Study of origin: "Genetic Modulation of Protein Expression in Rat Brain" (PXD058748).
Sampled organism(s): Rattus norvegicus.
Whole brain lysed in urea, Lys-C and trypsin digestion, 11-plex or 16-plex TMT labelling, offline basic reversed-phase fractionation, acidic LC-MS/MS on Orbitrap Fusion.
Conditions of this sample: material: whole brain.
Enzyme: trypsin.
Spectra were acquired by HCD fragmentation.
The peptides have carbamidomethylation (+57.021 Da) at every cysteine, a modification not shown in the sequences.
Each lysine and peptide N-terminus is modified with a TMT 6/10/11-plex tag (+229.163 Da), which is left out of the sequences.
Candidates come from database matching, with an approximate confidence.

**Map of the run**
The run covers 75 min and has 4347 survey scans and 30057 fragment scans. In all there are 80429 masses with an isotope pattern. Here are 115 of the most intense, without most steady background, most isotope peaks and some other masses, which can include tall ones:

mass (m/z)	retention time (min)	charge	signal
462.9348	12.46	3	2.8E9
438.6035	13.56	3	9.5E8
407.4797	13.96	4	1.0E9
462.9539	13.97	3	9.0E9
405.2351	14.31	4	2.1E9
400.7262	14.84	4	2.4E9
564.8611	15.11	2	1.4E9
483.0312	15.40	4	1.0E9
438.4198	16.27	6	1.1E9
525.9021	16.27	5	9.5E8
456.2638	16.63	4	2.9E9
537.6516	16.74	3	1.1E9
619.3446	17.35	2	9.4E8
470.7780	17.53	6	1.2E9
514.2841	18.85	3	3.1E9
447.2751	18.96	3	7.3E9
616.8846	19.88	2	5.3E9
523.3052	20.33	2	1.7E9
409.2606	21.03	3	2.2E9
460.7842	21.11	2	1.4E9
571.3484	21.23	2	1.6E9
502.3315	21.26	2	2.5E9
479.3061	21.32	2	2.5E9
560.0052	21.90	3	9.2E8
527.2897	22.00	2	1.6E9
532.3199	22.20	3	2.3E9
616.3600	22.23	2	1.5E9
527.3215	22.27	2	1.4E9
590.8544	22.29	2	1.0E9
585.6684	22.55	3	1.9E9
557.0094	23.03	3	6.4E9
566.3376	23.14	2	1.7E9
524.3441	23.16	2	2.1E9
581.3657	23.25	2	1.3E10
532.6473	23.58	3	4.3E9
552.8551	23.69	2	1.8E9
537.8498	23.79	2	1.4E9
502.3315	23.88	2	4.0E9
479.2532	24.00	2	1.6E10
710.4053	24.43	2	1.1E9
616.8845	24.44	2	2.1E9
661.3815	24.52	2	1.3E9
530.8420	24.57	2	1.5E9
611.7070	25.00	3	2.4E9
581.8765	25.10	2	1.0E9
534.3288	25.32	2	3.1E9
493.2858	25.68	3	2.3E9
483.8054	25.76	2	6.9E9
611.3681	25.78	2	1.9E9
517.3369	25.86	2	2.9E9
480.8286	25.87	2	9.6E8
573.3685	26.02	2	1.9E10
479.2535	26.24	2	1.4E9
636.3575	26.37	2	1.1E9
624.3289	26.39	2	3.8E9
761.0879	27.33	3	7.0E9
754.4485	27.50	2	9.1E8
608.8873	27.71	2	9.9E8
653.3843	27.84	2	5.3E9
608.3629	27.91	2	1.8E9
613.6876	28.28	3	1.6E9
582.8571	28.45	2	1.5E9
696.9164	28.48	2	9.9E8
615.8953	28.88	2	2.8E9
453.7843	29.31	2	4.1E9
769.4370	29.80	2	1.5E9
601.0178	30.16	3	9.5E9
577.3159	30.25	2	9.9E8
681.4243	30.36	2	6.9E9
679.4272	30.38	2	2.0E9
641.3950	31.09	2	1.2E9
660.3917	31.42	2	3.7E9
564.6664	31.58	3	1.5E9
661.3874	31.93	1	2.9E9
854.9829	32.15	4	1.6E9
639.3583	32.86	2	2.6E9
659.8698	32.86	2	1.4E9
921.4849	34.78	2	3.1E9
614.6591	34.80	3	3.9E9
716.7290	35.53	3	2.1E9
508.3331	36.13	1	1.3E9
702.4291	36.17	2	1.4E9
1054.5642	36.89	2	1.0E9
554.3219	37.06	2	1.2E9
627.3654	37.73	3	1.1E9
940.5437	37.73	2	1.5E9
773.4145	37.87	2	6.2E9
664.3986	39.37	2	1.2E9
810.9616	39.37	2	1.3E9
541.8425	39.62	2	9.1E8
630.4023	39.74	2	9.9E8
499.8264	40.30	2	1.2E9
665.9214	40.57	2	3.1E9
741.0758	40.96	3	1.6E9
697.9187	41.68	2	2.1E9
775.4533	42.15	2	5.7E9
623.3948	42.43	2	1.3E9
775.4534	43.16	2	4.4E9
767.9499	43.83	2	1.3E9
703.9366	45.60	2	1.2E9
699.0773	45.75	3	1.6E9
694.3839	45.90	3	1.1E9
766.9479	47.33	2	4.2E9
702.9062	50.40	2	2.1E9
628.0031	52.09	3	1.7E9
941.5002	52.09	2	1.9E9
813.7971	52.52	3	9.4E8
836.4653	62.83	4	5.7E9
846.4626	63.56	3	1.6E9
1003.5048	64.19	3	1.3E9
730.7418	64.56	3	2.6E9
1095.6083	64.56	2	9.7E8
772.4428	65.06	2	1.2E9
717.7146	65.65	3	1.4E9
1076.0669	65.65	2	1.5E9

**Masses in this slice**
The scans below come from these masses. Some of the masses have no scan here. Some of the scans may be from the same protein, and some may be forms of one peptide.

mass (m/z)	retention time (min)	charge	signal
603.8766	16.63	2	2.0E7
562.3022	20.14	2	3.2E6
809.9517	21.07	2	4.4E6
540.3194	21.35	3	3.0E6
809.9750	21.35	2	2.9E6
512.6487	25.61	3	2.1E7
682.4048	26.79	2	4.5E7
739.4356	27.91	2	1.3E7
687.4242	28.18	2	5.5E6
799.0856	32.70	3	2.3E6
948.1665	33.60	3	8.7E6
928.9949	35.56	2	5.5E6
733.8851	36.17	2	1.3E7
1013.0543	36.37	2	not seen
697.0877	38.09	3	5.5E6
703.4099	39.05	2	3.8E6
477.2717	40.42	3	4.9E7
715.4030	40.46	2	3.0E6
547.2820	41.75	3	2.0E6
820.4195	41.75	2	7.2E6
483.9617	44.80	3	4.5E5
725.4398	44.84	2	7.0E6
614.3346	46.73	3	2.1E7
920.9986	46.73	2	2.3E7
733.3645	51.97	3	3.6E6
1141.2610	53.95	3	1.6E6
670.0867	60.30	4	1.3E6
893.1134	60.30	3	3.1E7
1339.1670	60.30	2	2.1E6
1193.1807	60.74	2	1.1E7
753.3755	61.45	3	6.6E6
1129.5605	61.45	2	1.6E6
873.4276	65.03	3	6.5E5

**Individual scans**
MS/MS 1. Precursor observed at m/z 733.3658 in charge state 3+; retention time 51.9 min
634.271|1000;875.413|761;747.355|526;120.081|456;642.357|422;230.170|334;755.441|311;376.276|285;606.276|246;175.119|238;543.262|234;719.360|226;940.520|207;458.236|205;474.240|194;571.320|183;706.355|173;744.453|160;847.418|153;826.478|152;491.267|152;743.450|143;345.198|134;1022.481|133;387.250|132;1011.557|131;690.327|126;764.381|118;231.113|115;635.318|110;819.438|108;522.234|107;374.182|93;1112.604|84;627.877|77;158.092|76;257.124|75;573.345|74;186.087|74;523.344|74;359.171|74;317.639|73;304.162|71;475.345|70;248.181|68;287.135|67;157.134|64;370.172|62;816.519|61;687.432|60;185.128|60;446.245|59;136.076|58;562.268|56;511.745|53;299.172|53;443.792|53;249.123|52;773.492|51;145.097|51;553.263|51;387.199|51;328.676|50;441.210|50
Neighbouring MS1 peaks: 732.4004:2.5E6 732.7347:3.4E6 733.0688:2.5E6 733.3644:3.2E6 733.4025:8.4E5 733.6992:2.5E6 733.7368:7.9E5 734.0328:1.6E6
Interpretation: DECLQFTANALALAM[Oxidation]ER
Est. probability: 99%
Alternative assignments: none found
Labelled peaks: [(120.081, "imm. F"), (157.134, "int. AL-CO"), (158.092, "y1-NH3"), (175.119, "y1"), (185.128, "int. AL"), (186.087, "int. AN"), (230.170, "cleaved tag"), (231.113, "int. FT-H2O"), (249.123, "int. FT"), (257.124, "int. ANA"), (287.135, "y2-NH3"), (299.172, "int. NAL"), (304.162, "y2"), (345.198, "b1"), (387.199, "y3-CH4SO"), (446.245, "a2"), (458.236, "y4-CH4SO"), (474.240, "b2"), (522.234, "y4"), (571.320, "y5-CH4SO"), (606.276, "a3"), (634.271, "b3"), (635.318, "y5"), (642.357, "y6-CH4SO"), (706.355, "y6"), (719.360, "a4"), (747.355, "b4"), (755.441, "y7-CH4SO"), (819.438, "y7"), (826.478, "y8-CH4SO"), (847.418, "a5"), (875.413, "b5"), (940.520, "y9-CH4SO"), (1011.557, "y10-CH4SO"), (1022.481, "b6"), (1112.604, "y11-CH4SO")]

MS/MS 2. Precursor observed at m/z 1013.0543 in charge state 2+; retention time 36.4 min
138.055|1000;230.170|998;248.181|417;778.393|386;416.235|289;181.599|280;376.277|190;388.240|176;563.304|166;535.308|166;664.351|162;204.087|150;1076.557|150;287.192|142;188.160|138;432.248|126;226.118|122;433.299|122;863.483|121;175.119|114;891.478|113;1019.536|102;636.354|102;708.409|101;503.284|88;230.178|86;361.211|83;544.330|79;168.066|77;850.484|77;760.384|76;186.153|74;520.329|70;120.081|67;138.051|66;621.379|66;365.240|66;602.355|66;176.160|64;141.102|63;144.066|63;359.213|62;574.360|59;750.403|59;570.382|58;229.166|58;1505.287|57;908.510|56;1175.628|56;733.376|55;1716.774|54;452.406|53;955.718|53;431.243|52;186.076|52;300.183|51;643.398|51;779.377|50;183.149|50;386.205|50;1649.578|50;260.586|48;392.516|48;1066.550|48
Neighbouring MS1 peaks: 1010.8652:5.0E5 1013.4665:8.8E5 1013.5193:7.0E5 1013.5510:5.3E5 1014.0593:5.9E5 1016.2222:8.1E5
Interpretation: GEFTNLQGVAASTSGK
Est. probability: 99%
Alternative assignments: none found
Labelled peaks: [(120.081, "imm. F"), (230.170, "cleaved tag"), (287.192, "b1"), (376.277, "y1"), (388.240, "a2"), (416.235, "b2"), (433.299, "y2"), (520.329, "y3"), (535.308, "a3"), (563.304, "b3"), (621.379, "y4"), (636.354, "a4"), (664.351, "b4"), (708.409, "y5"), (750.403, "a5"), (760.384, "b5-H2O"), (778.393, "b5"), (850.484, "y7"), (863.483, "a6"), (891.478, "b6"), (1019.536, "b7"), (1076.557, "b8"), (1175.628, "b9")]

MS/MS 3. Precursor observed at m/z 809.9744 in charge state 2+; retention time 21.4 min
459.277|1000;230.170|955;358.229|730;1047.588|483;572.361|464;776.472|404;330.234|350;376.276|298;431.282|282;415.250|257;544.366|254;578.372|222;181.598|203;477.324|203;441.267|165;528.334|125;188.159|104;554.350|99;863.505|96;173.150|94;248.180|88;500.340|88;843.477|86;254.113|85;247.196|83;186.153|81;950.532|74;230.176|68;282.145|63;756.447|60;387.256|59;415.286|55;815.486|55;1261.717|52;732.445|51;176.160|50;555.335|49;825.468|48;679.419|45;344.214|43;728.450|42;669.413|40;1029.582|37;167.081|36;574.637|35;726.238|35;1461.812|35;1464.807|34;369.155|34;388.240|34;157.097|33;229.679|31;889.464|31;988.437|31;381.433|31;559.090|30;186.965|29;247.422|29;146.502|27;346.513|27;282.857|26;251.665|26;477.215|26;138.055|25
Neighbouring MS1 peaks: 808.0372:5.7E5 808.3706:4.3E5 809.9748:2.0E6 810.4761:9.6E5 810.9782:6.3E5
Interpretation: QTLPSSPTTTK
Est. probability: 99%
Alternative assignments: none found
Labelled peaks: [(230.170, "cleaved tag"), (330.234, "a1"), (358.229, "b1"), (376.276, "y1"), (431.282, "a2"), (441.267, "b2-H2O"), (459.277, "b2"), (477.324, "y2"), (544.366, "a3"), (554.350, "b3-H2O"), (555.335, "b3-NH3"), (572.361, "b3"), (578.372, "y3"), (669.413, "b4"), (679.419, "y4"), (728.450, "a5"), (756.447, "b5"), (776.472, "y5"), (815.486, "a6"), (825.468, "b6-H2O"), (843.477, "b6"), (863.505, "y6"), (950.532, "y7"), (1029.582, "y8-H2O"), (1047.588, "y8"), (1261.717, "y10")]

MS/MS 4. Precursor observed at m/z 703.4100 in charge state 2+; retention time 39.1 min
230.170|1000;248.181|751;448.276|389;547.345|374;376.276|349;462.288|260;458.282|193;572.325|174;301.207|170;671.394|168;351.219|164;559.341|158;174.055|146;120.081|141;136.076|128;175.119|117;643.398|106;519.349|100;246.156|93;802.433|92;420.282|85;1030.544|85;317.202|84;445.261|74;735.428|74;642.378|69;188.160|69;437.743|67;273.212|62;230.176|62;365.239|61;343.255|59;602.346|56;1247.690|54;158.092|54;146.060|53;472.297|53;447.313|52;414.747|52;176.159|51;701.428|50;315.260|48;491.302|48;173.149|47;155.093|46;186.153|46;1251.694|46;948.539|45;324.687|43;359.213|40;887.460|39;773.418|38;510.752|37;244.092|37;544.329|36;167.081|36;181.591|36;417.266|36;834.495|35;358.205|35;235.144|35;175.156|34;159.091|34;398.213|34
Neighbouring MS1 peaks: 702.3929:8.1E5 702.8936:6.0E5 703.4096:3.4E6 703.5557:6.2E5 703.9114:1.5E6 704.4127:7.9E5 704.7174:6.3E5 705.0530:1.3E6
Interpretation: LDNVMLDK
Est. probability: 99%
Alternative assignments: none found
Labelled peaks: [(230.170, "cleaved tag"), (315.260, "a1"), (343.255, "b1"), (359.213, "y4-H2O++"), (376.276, "y1"), (458.282, "b2"), (491.302, "y2"), (544.329, "a3"), (572.325, "b3"), (643.398, "a4"), (671.394, "b4"), (735.428, "y4"), (802.433, "b5"), (834.495, "y5"), (948.539, "y6"), (1030.544, "b7")]

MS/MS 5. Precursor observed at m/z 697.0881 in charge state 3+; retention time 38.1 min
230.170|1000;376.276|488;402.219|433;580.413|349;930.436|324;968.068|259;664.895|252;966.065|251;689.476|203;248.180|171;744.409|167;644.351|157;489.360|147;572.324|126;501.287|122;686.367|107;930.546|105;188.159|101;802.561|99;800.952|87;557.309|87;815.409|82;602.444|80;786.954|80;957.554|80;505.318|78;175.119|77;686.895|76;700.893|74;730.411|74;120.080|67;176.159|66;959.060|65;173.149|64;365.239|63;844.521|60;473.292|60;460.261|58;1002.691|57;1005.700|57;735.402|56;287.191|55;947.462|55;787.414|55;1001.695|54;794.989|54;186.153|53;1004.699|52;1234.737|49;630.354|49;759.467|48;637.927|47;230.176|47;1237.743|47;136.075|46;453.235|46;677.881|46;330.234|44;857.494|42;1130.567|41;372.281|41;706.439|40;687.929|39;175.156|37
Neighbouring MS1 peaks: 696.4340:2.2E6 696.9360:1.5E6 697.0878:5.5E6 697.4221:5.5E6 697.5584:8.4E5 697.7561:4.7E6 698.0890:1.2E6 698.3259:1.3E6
Interpretation: GDVANEDKLSLLK
Est. probability: 99%
Alternative assignments: none found
Labelled peaks: [(230.170, "cleaved tag"), (287.191, "b1"), (376.276, "y1"), (402.219, "b2"), (473.292, "a3"), (489.360, "y2"), (501.287, "b3"), (572.324, "b4"), (580.413, "y6++"), (602.444, "y3"), (637.927, "y7++"), (644.351, "b8++"), (686.367, "b5"), (689.476, "y4"), (700.893, "b9++"), (735.402, "b10-H2O++"), (744.409, "b10++"), (759.467, "y9++"), (787.414, "a6"), (794.989, "y10++"), (800.952, "b11++"), (802.561, "y5"), (815.409, "b6"), (844.521, "y11++"), (857.494, "b12++"), (930.436, "b7")]

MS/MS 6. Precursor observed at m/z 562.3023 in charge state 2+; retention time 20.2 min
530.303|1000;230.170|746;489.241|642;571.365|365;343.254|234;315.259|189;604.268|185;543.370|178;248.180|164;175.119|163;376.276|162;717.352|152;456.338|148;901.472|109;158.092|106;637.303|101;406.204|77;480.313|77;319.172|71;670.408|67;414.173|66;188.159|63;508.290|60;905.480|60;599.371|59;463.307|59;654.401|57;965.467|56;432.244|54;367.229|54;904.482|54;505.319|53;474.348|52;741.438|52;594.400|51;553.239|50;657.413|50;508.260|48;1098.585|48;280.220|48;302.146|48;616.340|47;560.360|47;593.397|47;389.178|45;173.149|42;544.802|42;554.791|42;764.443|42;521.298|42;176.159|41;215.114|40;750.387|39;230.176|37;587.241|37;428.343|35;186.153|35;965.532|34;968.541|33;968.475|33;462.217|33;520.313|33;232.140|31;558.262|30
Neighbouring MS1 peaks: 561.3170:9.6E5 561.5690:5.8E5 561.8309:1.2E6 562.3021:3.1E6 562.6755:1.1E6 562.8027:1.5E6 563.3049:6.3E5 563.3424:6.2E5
Interpretation: YDELQAR
Est. probability: 90%
Alternative assignments: none found
Labelled peaks: [(158.092, "y1-NH3"), (175.119, "y1"), (230.170, "cleaved tag"), (508.260, "b2"), (616.340, "y5"), (637.303, "b3"), (750.387, "b4")]

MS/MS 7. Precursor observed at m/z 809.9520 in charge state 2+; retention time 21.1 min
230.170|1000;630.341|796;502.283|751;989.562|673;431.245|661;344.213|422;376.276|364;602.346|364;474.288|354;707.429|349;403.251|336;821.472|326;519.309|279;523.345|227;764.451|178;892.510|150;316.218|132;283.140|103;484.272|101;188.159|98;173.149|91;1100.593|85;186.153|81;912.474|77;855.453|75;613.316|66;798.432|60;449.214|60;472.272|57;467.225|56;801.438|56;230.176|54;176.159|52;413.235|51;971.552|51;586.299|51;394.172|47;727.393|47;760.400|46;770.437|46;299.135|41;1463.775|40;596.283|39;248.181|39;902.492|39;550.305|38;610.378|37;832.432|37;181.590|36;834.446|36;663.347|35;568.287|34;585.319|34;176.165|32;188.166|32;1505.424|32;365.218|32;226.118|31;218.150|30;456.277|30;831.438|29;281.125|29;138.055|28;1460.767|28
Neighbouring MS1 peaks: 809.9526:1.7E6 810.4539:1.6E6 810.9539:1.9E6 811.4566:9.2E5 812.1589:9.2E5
Interpretation: NSAQPAGGPSFK
Est. probability: 99%
Alternative assignments: none found
Labelled peaks: [(226.118, "int. QP"), (230.170, "cleaved tag"), (283.140, "int. PAGG"), (299.135, "int. GGPS"), (316.218, "a1"), (344.213, "b1"), (376.276, "y1"), (403.251, "a2"), (413.235, "b2-H2O"), (431.245, "b2"), (467.225, "int. PAGGPS"), (474.288, "a3"), (484.272, "b3-H2O"), (502.283, "b3"), (523.345, "y2"), (550.305, "y9-H2O++"), (602.346, "a4"), (610.378, "y3"), (613.316, "b4-NH3"), (630.341, "b4"), (707.429, "y4"), (727.393, "b5"), (764.451, "y5"), (770.437, "a6"), (798.432, "b6"), (801.438, "prec-NH3++"), (821.472, "y6"), (855.453, "b7"), (892.510, "y7"), (912.474, "b8"), (971.552, "y8-H2O"), (989.562, "y8"), (1100.593, "y9-NH3")]

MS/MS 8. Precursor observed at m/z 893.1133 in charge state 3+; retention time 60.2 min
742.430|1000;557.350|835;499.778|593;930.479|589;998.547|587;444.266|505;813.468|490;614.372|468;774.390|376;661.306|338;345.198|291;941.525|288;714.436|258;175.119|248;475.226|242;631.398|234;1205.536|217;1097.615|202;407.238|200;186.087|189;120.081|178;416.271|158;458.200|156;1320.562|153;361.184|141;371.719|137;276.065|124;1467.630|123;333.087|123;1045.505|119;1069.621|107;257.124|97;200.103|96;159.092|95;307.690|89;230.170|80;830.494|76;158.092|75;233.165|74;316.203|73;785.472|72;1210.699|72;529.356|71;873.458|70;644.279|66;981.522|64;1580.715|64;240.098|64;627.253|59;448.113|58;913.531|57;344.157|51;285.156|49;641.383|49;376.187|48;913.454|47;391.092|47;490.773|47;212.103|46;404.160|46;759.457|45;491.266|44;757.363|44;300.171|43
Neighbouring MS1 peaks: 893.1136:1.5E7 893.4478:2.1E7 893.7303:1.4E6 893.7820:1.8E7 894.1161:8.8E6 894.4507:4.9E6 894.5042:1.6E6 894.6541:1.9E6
Interpretation: DVLGQAQGVLFDCDGVLWNGER
Est. probability: 99%
Alternative assignments: none found
Labelled peaks: [(120.081, "imm. F"), (158.092, "y1-NH3"), (159.092, "imm. W"), (175.119, "y1"), (186.087, "int. GQ"), (200.103, "int. QA"), (230.170, "cleaved tag"), (257.124, "int. GQA"), (276.065, "int. DC"), (285.156, "int. QGV"), (300.171, "int. LW"), (333.087, "int. CDG"), (344.157, "y3-NH3"), (345.198, "b1"), (361.184, "y3"), (376.187, "int. LFD"), (391.092, "int. DCD"), (416.271, "a2"), (444.266, "b2"), (448.113, "int. DCDG"), (458.200, "y4-NH3"), (475.226, "y4"), (529.356, "a3"), (557.350, "b3"), (614.372, "b4"), (644.279, "y5-NH3"), (661.306, "y5"), (714.436, "a5"), (742.430, "b5"), (757.363, "y6-NH3"), (774.390, "y6"), (785.472, "a6"), (813.468, "b6"), (873.458, "y7"), (913.454, "y8-NH3"), (913.531, "a7"), (930.479, "y8"), (941.525, "b7"), (981.522, "b8-NH3"), (998.547, "b8"), (1045.505, "y9"), (1069.621, "a9"), (1097.615, "b9"), (1205.536, "y10"), (1210.699, "b10"), (1320.562, "y11"), (1467.630, "y12"), (1580.715, "y13")]

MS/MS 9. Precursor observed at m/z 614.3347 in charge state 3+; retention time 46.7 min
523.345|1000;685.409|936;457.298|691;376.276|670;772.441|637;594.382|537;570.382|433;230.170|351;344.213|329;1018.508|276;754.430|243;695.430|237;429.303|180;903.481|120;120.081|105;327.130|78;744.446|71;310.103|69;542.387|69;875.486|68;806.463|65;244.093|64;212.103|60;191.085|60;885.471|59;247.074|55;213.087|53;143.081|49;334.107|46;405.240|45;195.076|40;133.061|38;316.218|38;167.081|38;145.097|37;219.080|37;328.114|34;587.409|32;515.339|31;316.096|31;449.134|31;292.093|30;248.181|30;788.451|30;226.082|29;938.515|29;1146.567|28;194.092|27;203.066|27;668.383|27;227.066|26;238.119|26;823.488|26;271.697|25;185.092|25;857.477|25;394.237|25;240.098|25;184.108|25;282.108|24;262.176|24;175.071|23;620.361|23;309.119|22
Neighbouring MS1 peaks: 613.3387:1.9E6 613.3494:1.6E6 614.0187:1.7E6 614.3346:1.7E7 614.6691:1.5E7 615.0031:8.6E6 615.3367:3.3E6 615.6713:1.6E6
Interpretation: NLIDSMDQTAFK
Est. probability: 99%
Alternative assignments: none found
Labelled peaks: [(120.081, "imm. F"), (175.071, "int. DS-CO"), (191.085, "int. SM-CO"), (203.066, "int. DS"), (219.080, "int. SM"), (230.170, "cleaved tag"), (244.093, "int. DQ"), (247.074, "int. MD"), (262.176, "y2++"), (316.096, "int. DSM-H2O"), (316.218, "a1"), (334.107, "int. DSM"), (344.213, "b1"), (376.276, "y1"), (429.303, "a2"), (449.134, "int. DSMD"), (457.298, "b2"), (523.345, "y2"), (542.387, "a3"), (570.382, "b3"), (594.382, "y3"), (668.383, "b4-NH3"), (685.409, "b4"), (695.430, "y4"), (744.446, "a5"), (754.430, "b5-H2O"), (772.441, "b5"), (806.463, "y5-NH3"), (823.488, "y5"), (875.486, "a6"), (885.471, "b6-H2O"), (903.481, "b6"), (938.515, "y6"), (1018.508, "b7"), (1146.567, "b8")]

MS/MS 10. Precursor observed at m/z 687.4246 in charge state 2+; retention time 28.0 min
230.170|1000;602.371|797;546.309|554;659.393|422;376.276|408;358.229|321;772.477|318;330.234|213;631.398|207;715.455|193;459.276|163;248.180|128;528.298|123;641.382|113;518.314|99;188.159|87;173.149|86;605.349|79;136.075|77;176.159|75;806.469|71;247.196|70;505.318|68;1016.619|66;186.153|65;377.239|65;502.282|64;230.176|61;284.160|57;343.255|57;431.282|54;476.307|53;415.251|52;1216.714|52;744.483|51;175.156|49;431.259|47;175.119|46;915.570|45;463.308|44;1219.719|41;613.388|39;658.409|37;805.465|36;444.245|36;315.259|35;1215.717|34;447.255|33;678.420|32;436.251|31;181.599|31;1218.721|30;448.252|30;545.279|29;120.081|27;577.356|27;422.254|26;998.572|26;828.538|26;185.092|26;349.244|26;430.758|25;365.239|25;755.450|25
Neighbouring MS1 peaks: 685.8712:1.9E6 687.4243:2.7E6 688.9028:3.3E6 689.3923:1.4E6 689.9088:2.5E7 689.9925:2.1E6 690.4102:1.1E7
Interpretation: QTSILPEK
Est. probability: 99%
Alternative assignments: none found
Labelled peaks: [(230.170, "cleaved tag"), (330.234, "a1"), (358.229, "b1"), (376.276, "y1"), (431.282, "a2"), (459.276, "b2"), (505.318, "y2"), (518.314, "a3"), (528.298, "b3-H2O"), (546.309, "b3"), (602.371, "y3"), (631.398, "a4"), (641.382, "b4-H2O"), (659.393, "b4"), (678.420, "prec-H2O++"), (715.455, "y4"), (744.483, "a5"), (755.450, "b5-NH3"), (772.477, "b5"), (828.538, "y5"), (915.570, "y6"), (998.572, "b7"), (1016.619, "y7")]

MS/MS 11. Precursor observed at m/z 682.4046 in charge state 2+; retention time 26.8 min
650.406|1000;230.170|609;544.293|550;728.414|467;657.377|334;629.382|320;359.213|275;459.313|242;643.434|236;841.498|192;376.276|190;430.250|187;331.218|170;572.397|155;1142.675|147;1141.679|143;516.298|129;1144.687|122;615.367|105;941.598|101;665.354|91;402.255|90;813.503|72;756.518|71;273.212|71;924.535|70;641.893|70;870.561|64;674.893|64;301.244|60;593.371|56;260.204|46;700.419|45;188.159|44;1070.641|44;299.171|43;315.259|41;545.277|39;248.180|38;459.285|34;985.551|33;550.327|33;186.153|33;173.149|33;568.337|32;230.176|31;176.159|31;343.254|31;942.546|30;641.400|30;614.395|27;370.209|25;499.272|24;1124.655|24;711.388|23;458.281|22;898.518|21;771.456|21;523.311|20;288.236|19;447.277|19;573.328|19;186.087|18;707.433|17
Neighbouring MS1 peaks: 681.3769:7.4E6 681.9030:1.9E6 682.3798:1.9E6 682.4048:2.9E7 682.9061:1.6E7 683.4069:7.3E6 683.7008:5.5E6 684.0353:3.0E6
Interpretation: EANIALM[Oxidation]K
Est. probability: 99%
Alternative assignments: none found
Labelled peaks: [(230.170, "cleaved tag"), (299.171, "int. ANI"), (331.218, "a1"), (359.213, "b1"), (370.209, "int. ANIA"), (376.276, "y1"), (402.255, "a2"), (430.250, "b2"), (459.313, "y2-CH4SO"), (516.298, "a3"), (523.311, "y2"), (544.293, "b3"), (572.397, "y3-CH4SO"), (629.382, "a4"), (643.434, "y4-CH4SO"), (650.406, "prec-CH4SO++"), (657.377, "b4"), (700.419, "a5"), (707.433, "y4"), (711.388, "b5-NH3"), (728.414, "b5"), (756.518, "y5-CH4SO"), (813.503, "a6"), (841.498, "b6"), (870.561, "y6-CH4SO"), (924.535, "b7-CH4SO"), (941.598, "y7-CH4SO")]

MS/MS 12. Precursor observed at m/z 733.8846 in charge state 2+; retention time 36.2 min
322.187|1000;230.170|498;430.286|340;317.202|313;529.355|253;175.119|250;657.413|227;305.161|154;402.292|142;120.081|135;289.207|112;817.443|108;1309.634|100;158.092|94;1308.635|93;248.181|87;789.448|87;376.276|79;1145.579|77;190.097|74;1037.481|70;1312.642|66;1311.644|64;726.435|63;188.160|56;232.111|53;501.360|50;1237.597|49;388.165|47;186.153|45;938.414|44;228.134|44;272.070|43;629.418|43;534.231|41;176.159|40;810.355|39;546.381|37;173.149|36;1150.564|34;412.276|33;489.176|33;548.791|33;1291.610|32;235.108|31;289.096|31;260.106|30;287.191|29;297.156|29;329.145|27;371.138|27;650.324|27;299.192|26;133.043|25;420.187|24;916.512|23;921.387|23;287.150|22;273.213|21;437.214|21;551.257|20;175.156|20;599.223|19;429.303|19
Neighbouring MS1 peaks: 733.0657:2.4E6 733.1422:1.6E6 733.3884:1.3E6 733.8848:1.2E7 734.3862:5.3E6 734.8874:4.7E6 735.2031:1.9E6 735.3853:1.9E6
Interpretation: SIVQCVNDFR
Est. probability: 99%
Alternative assignments: none found
Labelled peaks: [(120.081, "imm. F"), (133.043, "imm. C(cam)"), (158.092, "y1-NH3"), (175.119, "y1"), (228.134, "int. VQ"), (230.170, "cleaved tag"), (232.111, "int. CV-CO"), (260.106, "int. CV"), (289.096, "int. QC"), (289.207, "a1"), (305.161, "y2-NH3"), (317.202, "b1"), (322.187, "y2"), (329.145, "int. VND"), (388.165, "int. VQC"), (402.292, "a2"), (412.276, "b2-H2O"), (420.187, "y3-NH3"), (430.286, "b2"), (437.214, "y3"), (489.176, "int. CVND"), (501.360, "a3"), (529.355, "b3"), (534.231, "y4-NH3"), (551.257, "y4"), (629.418, "a4"), (650.324, "y5"), (657.413, "b4"), (789.448, "a5"), (810.355, "y6"), (817.443, "b5"), (916.512, "b6"), (921.387, "y7-NH3"), (938.414, "y7"), (1037.481, "y8"), (1145.579, "b8"), (1150.564, "y9")]

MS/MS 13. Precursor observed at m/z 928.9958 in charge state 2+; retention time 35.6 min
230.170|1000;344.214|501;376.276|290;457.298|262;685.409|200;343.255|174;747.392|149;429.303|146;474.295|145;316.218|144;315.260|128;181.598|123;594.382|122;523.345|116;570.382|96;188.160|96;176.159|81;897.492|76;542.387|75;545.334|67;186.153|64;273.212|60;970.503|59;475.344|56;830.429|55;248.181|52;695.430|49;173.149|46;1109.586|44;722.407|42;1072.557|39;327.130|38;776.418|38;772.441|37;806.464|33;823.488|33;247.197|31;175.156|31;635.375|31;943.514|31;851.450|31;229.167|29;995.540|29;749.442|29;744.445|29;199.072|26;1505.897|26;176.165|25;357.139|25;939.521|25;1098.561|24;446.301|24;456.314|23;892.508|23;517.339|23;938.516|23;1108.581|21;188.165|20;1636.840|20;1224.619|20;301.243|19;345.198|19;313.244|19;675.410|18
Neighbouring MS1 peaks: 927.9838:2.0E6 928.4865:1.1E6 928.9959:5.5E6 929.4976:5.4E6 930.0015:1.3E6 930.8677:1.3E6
Compared with scan 9, this peptide measures about 15.99 Da heavier. Recurring here: that scan's b4, b5, y1, y2, y3, y4, y5 and y6.
Interpretation: NLIDSM[Oxidation]DQTAFK
Est. probability: 99%
Alternative assignments: none found
Labelled peaks: [(230.170, "cleaved tag"), (316.218, "a1"), (344.214, "b1"), (376.276, "y1"), (429.303, "a2"), (457.298, "b2"), (523.345, "y2"), (542.387, "a3"), (570.382, "b3"), (594.382, "y3"), (685.409, "b4"), (695.430, "y4"), (744.445, "a5"), (772.441, "b5"), (806.464, "y5-NH3"), (823.488, "y5"), (938.516, "y6"), (939.521, "y6 M+1"), (970.503, "b7-CH4SO"), (1098.561, "b8-CH4SO"), (1108.581, "y8-CH4SO")]
Probable second peptide in the scan: LMASDM[Oxidation]IESCVK [z=2] - b2 474.295, y2 475.344, b3 545.334, y3 635.375, y4 722.407, b5 747.392, y5 851.450

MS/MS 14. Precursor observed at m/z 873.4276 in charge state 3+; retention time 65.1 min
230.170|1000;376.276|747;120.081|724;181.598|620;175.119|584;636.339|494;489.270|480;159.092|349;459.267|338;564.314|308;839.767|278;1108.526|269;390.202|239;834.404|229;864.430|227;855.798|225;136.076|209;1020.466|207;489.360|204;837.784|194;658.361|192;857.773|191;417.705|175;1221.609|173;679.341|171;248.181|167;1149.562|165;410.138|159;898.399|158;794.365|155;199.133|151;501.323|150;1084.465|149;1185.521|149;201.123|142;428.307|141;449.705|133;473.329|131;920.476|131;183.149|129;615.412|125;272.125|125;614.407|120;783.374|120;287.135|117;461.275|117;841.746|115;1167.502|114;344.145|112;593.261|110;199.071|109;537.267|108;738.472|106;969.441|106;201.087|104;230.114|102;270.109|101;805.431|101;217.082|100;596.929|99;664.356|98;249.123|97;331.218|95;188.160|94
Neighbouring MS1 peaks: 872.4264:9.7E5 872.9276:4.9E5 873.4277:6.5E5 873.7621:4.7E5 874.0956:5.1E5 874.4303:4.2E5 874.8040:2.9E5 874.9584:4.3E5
Interpretation: CVFM[Oxidation]DADTLVLSNIDDLFER
Est. probability: 99%
Alternative assignments: none found
Labelled peaks: [(120.081, "imm. F"), (175.119, "y1"), (230.170, "cleaved tag"), (287.135, "y2-NH3"), (344.145, "int. IDD"), (390.202, "b1"), (410.138, "int. FM[Oxidation]D"), (461.275, "a2"), (489.270, "b2"), (564.314, "y4"), (636.339, "b3"), (679.341, "y5"), (783.374, "b4"), (794.365, "y6"), (834.404, "b5-CH4SO"), (898.399, "b5"), (969.441, "b6"), (1020.466, "b7-CH4SO"), (1084.465, "b7"), (1108.526, "y9"), (1167.502, "b8-H2O"), (1185.521, "b8"), (1221.609, "y10")]

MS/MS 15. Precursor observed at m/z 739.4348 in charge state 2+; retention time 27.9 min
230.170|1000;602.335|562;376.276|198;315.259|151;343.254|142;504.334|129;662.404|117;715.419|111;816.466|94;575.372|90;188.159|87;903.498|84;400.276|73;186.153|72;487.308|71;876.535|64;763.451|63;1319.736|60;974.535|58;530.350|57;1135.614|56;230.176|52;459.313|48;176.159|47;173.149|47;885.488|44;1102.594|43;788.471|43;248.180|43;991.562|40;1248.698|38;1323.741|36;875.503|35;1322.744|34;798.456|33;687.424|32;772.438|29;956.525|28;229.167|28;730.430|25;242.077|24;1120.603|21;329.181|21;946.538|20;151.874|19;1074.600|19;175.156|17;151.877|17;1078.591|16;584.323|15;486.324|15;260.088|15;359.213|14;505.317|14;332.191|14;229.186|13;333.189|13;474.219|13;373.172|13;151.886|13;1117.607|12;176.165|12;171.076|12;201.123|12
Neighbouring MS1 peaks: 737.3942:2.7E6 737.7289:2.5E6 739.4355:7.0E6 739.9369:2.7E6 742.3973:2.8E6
Interpretation: LGSDLTSAQK
Est. probability: 99%
Alternative assignments: none found
Labelled peaks: [(230.170, "cleaved tag"), (242.077, "int. GSD-H2O"), (260.088, "int. GSD"), (315.259, "a1"), (343.254, "b1"), (373.172, "int. GSDL"), (376.276, "y1"), (400.276, "b2"), (459.313, "a3"), (486.324, "y2-H2O"), (487.308, "b3"), (504.334, "y2"), (575.372, "y3"), (584.323, "b4-H2O"), (602.335, "b4"), (662.404, "y4"), (687.424, "a5"), (715.419, "b5"), (730.430, "prec-H2O++"), (763.451, "y5"), (788.471, "a6"), (798.456, "b6-H2O"), (816.466, "b6"), (875.503, "a7"), (876.535, "y6"), (885.488, "b7-H2O"), (903.498, "b7"), (946.538, "a8"), (956.525, "b8-H2O"), (974.535, "b8"), (991.562, "y7"), (1074.600, "a9"), (1078.591, "y8"), (1102.594, "b9"), (1117.607, "y9-H2O"), (1135.614, "y9")]

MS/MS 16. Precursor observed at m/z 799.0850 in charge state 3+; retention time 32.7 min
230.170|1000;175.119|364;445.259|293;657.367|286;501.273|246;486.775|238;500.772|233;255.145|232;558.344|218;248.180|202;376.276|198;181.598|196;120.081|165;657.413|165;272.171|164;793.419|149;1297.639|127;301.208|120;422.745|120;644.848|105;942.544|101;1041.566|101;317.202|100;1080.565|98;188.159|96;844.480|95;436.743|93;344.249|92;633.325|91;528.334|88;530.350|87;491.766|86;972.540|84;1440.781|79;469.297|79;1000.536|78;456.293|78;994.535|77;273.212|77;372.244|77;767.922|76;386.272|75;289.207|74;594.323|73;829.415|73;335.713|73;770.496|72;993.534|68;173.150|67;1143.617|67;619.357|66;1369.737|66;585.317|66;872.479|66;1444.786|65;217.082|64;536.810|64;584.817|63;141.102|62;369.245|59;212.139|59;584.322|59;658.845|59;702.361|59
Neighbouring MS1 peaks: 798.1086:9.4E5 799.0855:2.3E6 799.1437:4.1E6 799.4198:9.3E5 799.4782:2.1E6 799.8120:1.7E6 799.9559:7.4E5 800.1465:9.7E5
Interpretation: RPSQSSQVSESSLSSFSLPR
Est. probability: 90%
Alternative assignments: none found
Labelled peaks: [(120.081, "imm. F"), (175.119, "y1"), (230.170, "cleaved tag"), (255.145, "y2-NH3"), (272.171, "y2"), (386.272, "b1"), (436.743, "b6++"), (491.766, "b7-H2O++"), (500.772, "b7++"), (501.273, "b7++ M+1"), (584.817, "b9-H2O++"), (585.317, "b9-H2O++ M+1"), (619.357, "y5"), (793.419, "y7"), (844.480, "a6"), (872.479, "b6"), (972.540, "a7"), (993.534, "y9"), (994.535, "y9 M+1"), (1000.536, "b7"), (1080.565, "y10")]

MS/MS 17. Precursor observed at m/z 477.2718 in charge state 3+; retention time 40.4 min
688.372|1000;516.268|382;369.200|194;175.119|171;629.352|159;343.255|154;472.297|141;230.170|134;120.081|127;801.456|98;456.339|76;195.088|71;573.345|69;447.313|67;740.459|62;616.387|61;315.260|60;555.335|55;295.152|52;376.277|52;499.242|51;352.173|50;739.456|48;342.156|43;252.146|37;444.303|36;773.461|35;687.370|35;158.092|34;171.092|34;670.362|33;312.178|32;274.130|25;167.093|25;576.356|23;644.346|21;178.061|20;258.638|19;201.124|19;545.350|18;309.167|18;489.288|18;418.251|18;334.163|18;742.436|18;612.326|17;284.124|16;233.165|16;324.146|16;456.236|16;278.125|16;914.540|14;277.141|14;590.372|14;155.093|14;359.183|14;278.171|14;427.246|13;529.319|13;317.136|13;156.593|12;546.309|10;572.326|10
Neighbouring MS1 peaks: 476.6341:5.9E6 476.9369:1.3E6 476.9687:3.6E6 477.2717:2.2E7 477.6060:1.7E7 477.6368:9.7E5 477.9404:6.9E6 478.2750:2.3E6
Interpretation: LETDILFGHR
Est. probability: 99%
Alternative assignments: none found
Labelled peaks: [(120.081, "imm. F"), (156.593, "y2++"), (158.092, "y1-NH3"), (167.093, "int. GH-CO"), (175.119, "y1"), (195.088, "int. GH"), (230.170, "cleaved tag"), (258.638, "y4++"), (295.152, "y2-NH3"), (312.178, "y2"), (315.260, "a1"), (342.156, "int. FGH"), (343.255, "b1"), (352.173, "y3-NH3"), (369.200, "y3"), (444.303, "a2"), (472.297, "b2"), (499.242, "y4-NH3"), (516.268, "y4"), (545.350, "a3"), (555.335, "b3-H2O"), (573.345, "b3"), (612.326, "y5-NH3"), (629.352, "y5"), (670.362, "b4-H2O"), (688.372, "b4"), (742.436, "y6"), (773.461, "a5"), (801.456, "b5"), (914.540, "b6")]

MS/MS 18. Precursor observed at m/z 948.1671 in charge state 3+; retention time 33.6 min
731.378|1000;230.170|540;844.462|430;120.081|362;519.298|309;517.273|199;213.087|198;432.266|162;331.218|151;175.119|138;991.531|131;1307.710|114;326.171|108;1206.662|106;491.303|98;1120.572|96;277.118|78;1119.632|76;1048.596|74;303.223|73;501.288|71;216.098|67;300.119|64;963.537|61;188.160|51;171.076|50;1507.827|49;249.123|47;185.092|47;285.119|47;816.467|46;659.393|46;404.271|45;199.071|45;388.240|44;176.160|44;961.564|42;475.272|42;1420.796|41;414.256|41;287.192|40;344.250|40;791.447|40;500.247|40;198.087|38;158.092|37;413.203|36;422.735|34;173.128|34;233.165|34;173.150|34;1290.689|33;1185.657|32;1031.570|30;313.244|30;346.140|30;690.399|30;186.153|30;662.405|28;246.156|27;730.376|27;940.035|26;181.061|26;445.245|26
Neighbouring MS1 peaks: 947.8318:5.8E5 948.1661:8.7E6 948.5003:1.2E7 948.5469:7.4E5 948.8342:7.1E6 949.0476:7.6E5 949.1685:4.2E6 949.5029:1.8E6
Interpretation: TTSPDLFESQSLTSASSKPSSAR
Est. probability: 99%
Alternative assignments: none found
Labelled peaks: [(120.081, "imm. F"), (158.092, "y1-NH3"), (175.119, "y1"), (185.092, "int. SP"), (198.087, "int. SQ-H2O"), (213.087, "int. PD"), (216.098, "int. SQ"), (230.170, "cleaved tag"), (246.156, "y2"), (249.123, "int. FE-CO"), (277.118, "int. FE"), (300.119, "int. SPD"), (303.223, "a1"), (326.171, "int. PDL"), (331.218, "b1"), (404.271, "a2"), (413.203, "int. SPDL"), (414.256, "b2-H2O"), (432.266, "b2"), (491.303, "a3"), (500.247, "y5-NH3"), (501.288, "b3-H2O"), (517.273, "y5"), (519.298, "b3"), (731.378, "b5"), (816.467, "a6"), (844.462, "b6"), (961.564, "y7"), (963.537, "a7"), (991.531, "b7"), (1031.570, "y8-NH3"), (1048.596, "y8"), (1119.632, "y9"), (1120.572, "b8"), (1206.662, "y10"), (1290.689, "y11-NH3"), (1307.710, "y11"), (1420.796, "y12"), (1507.827, "y13")]

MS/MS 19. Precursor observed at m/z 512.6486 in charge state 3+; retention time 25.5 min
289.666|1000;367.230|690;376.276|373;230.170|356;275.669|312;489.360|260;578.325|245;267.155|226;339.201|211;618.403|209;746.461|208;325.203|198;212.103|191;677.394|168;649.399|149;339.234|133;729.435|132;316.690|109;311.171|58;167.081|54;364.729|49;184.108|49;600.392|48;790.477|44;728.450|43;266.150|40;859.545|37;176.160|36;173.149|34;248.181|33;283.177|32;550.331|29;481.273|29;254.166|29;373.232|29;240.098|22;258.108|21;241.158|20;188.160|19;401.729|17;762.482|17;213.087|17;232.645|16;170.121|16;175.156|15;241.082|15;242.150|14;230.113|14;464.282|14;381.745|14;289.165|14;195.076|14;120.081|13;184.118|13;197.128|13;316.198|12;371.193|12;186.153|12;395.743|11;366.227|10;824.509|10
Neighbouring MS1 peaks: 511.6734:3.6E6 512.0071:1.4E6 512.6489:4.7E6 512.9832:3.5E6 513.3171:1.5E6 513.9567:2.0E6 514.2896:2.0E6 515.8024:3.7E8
Interpretation: HPNVIQELK
Est. probability: 99%
Alternative assignments: none found
Labelled peaks: [(184.108, "int. PN-CO"), (184.118, "b1++"), (212.103, "int. PN"), (230.113, "int. QE-CO"), (230.170, "cleaved tag"), (232.645, "b2++"), (240.098, "int. QE-H2O"), (242.150, "int. IQ"), (258.108, "int. QE"), (289.666, "b3++"), (311.171, "int. PNV"), (339.201, "b4++"), (339.234, "a1"), (364.729, "y4-H2O++"), (367.230, "b1"), (371.193, "int. IQE"), (376.276, "y1"), (395.743, "b5++"), (464.282, "b2"), (489.360, "y2"), (550.331, "a3"), (578.325, "b3"), (600.392, "y3-H2O"), (618.403, "y3"), (649.399, "a4"), (677.394, "b4"), (728.450, "y4-H2O"), (729.435, "y4-NH3"), (746.461, "y4"), (762.482, "a5"), (790.477, "b5"), (859.545, "y5")]

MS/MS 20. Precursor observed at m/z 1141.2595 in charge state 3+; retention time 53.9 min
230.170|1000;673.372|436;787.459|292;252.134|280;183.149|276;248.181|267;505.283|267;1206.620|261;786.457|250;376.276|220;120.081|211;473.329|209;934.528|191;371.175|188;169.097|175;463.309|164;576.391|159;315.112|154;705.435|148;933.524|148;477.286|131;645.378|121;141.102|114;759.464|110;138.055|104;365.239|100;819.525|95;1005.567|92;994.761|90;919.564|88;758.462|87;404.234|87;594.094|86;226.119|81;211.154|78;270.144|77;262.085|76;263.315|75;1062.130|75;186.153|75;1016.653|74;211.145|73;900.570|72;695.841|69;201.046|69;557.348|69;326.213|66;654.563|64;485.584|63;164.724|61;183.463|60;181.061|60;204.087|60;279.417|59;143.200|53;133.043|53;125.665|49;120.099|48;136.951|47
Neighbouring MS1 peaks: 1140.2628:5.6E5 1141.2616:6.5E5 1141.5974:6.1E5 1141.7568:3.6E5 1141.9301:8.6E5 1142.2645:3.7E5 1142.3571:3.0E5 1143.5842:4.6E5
Interpretation: SSTPAIFASDPATCPIIPGCETTIEISK
Est. probability: 90%
Alternative assignments: none found
Labelled peaks: [(120.081, "imm. F"), (133.043, "imm. C(cam)"), (230.170, "cleaved tag"), (252.134, "int. TPA-H2O"), (270.144, "int. TPA"), (315.112, "int. PGC"), (371.175, "int. CPI"), (376.276, "y1"), (404.234, "b2"), (463.309, "y2"), (477.286, "a3"), (505.283, "b3"), (576.391, "y3"), (645.378, "a5"), (673.372, "b5"), (705.435, "y4"), (758.462, "a6"), (786.457, "b6"), (919.564, "y6"), (933.524, "b7"), (1206.620, "b10")]

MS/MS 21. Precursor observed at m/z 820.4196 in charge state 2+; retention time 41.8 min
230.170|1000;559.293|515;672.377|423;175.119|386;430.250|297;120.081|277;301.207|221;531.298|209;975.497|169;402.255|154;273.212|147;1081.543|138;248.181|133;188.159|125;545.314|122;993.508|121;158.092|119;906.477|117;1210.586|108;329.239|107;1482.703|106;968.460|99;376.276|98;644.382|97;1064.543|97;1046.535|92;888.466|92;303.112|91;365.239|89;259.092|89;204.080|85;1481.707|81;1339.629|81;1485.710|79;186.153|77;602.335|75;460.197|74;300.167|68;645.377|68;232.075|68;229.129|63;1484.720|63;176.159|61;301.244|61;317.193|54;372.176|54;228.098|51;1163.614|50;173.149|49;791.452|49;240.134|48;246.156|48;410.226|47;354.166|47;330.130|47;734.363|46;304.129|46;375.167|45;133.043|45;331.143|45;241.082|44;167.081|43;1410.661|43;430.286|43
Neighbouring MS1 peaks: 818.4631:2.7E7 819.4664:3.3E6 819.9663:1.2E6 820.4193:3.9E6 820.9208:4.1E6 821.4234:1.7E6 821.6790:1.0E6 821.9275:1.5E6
Interpretation: AEELFSSAVCAAR
Est. probability: 99%
Alternative assignments: none found
Labelled peaks: [(120.081, "imm. F"), (133.043, "imm. C(cam)"), (158.092, "y1-NH3"), (175.119, "y1"), (204.080, "int. CA-CO"), (229.129, "y2-NH3"), (230.170, "cleaved tag"), (232.075, "int. CA"), (241.082, "int. EE-H2O"), (246.156, "y2"), (259.092, "int. EE"), (273.212, "a1"), (300.167, "y3-NH3"), (301.207, "b1"), (303.112, "int. CAA"), (317.193, "y3"), (331.143, "int. AVC"), (354.166, "int. EEL-H2O"), (372.176, "int. EEL"), (402.255, "a2"), (430.250, "b2"), (460.197, "y4-NH3"), (531.298, "a3"), (559.293, "b3"), (644.382, "a4"), (672.377, "b4"), (734.363, "y7"), (888.466, "b6-H2O"), (906.477, "b6"), (968.460, "y9"), (975.497, "b7-H2O"), (993.508, "b7"), (1046.535, "b8-H2O"), (1064.543, "b8"), (1081.543, "y10"), (1163.614, "b9"), (1210.586, "y11"), (1339.629, "y12")]

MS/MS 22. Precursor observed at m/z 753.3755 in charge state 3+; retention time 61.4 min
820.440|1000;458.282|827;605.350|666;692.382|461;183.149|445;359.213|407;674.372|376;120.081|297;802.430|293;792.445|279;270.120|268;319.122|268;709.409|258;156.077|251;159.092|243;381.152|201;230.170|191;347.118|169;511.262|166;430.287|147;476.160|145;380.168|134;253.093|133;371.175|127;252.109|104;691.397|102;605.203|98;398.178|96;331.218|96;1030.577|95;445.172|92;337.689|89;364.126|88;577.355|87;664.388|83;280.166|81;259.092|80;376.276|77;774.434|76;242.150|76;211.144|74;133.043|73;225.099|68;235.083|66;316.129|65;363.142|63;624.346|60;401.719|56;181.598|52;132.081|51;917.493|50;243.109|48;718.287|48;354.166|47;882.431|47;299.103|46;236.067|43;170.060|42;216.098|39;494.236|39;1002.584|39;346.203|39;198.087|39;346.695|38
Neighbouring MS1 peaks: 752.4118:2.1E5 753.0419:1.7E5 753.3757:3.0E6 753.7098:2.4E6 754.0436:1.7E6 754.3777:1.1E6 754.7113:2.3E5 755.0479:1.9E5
Interpretation: EVFSQPICWEELLQNH
Est. probability: 99%
Alternative assignments: none found
Labelled peaks: [(120.081, "imm. F"), (133.043, "imm. C(cam)"), (156.077, "y1"), (159.092, "imm. W"), (183.149, "int. PI-CO"), (198.087, "int. SQ-H2O"), (211.144, "int. PI"), (216.098, "int. SQ"), (230.170, "cleaved tag"), (242.150, "int. LQ"), (243.109, "int. QN"), (252.109, "y2-H2O"), (253.093, "y2-NH3"), (259.092, "int. EE"), (270.120, "y2"), (316.129, "int. WE"), (319.122, "int. CW-CO"), (331.218, "a1"), (347.118, "int. CW"), (359.213, "b1"), (371.175, "int. PIC"), (380.168, "y3-H2O"), (381.152, "y3-NH3"), (398.178, "y3"), (430.287, "a2"), (445.172, "int. WEE"), (458.282, "b2"), (476.160, "int. CWE"), (494.236, "y4-NH3"), (511.262, "y4"), (577.355, "a3"), (605.203, "int. CWEE"), (605.350, "b3"), (624.346, "y5"), (664.388, "a4"), (674.372, "b4-H2O"), (692.382, "b4"), (792.445, "a5"), (802.430, "b5-H2O"), (820.440, "b5"), (882.431, "y7"), (917.493, "b6"), (1002.584, "a7"), (1030.577, "b7")]

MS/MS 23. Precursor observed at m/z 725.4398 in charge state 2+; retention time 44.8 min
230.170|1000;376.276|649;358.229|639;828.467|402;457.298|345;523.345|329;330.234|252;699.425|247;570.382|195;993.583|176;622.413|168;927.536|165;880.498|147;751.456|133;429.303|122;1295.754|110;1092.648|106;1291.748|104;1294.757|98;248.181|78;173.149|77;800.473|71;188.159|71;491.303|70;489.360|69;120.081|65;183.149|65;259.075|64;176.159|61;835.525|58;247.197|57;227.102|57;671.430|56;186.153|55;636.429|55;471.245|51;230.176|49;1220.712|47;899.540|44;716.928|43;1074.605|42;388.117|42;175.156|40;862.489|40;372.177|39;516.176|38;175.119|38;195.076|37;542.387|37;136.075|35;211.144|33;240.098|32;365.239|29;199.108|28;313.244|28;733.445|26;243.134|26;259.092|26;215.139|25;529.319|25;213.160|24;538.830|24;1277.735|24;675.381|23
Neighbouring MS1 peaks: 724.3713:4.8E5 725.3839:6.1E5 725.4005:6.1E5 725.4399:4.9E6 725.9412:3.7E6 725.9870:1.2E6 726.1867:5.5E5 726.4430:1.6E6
Interpretation: QVLEEVFK
Est. probability: 99%
Alternative assignments: none found
Labelled peaks: [(120.081, "imm. F"), (213.160, "int. VL"), (215.139, "int. LE-CO"), (230.170, "cleaved tag"), (243.134, "int. LE"), (259.092, "int. EE"), (330.234, "a1"), (358.229, "b1"), (372.177, "int. LEE"), (376.276, "y1"), (429.303, "a2"), (457.298, "b2"), (471.245, "int. VLEE"), (523.345, "y2"), (542.387, "a3"), (570.382, "b3"), (622.413, "y3"), (671.430, "a4"), (699.425, "b4"), (716.928, "prec-NH3++"), (733.445, "y4-H2O"), (751.456, "y4"), (800.473, "a5"), (828.467, "b5"), (862.489, "y5-H2O"), (880.498, "y5"), (899.540, "a6"), (927.536, "b6"), (993.583, "y6"), (1074.605, "b7"), (1092.648, "y7")]

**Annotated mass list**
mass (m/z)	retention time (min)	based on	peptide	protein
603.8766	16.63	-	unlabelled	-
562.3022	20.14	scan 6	YDELQAR	Golga3
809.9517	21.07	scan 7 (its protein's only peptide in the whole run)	NSAQPAGGPSFK	Slco1c1 (rests on one peptide)
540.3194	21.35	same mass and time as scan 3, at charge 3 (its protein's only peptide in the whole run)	QTLPSSPTTTK	Nova1 (rests on one peptide)
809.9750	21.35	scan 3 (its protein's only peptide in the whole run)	QTLPSSPTTTK	Nova1 (rests on one peptide)
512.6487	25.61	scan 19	HPNVIQELK	Cnnm2
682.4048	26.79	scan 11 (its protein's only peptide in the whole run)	EANIALM[Oxidation]K	Gsta6 (rests on one peptide)
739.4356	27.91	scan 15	LGSDLTSAQK	Golga3
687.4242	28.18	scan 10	QTSILPEK	Trim2
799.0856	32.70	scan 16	RPSQSSQVSESSLSSFSLPR	Mpdz
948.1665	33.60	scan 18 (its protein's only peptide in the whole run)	TTSPDLFESQSLTSASSKPSSAR	Epn2 (rests on one peptide)
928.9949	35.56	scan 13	NLIDSM[Oxidation]DQTAFK	Prkcd
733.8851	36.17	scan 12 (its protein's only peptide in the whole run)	SIVQCVNDFR	Ddhd2 (rests on one peptide)
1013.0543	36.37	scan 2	GEFTNLQGVAASTSGK	Trim2
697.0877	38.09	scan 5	GDVANEDKLSLLK	Mpdz
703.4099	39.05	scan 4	LDNVMLDK	Prkcd
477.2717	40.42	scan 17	LETDILFGHR	Pdxp
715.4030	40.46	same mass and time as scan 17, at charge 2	LETDILFGHR	Pdxp
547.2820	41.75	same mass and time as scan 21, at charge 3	AEELFSSAVCAAR	Pdxp
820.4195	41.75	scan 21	AEELFSSAVCAAR	Pdxp
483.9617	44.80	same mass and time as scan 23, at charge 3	QVLEEVFK	Wdfy3
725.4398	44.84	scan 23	QVLEEVFK	Wdfy3
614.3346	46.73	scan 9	NLIDSMDQTAFK	Prkcd
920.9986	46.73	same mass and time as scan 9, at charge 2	NLIDSMDQTAFK	Prkcd
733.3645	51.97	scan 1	DECLQFTANALALAM[Oxidation]ER	Psmb6
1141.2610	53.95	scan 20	SSTPAIFASDPATCPIIPGCETTIEISK	Mpdz
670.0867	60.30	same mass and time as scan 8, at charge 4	DVLGQAQGVLFDCDGVLWNGER	Pdxp
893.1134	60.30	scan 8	DVLGQAQGVLFDCDGVLWNGER	Pdxp
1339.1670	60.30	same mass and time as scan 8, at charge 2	DVLGQAQGVLFDCDGVLWNGER	Pdxp
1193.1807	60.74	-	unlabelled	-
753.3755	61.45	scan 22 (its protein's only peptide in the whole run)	EVFSQPICWEELLQNH	Strip2 (rests on one peptide)
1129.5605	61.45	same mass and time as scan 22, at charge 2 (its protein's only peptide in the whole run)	EVFSQPICWEELLQNH	Strip2 (rests on one peptide)
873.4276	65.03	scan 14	CVFM[Oxidation]DADTLVLSNIDDLFER	Gyg1

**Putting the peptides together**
- Scans 2 and 10: 2 peptides of Tripartite motif-containing protein 2 (Trim2, D3ZQG6). These scans cover residues 65-72 and 484-499 of its 744 residues.
- Scans 4, 9 and 13: 2 peptides of Protein kinase C delta type (Prkcd, P09215). These scans cover residues 474-481 and 648-659 of its 673 residues.
- Scans 5, 16 and 20: 3 peptides of Multiple PDZ domain protein (Mpdz, O55164). These scans cover residues 25-37, 1591-1618 and 1800-1819 of its 2054 residues.
- Scans 6 and 15: 2 peptides of Golgin A3 (Golga3, D3ZLD5). These scans cover residues 743-749 and 977-986 of its 1487 residues.
- Scans 8, 17 and 21: 3 peptides of Chronophin (Pdxp, Q8VD52). These scans cover residues 14-35, 82-94 and 236-245 of its 309 residues.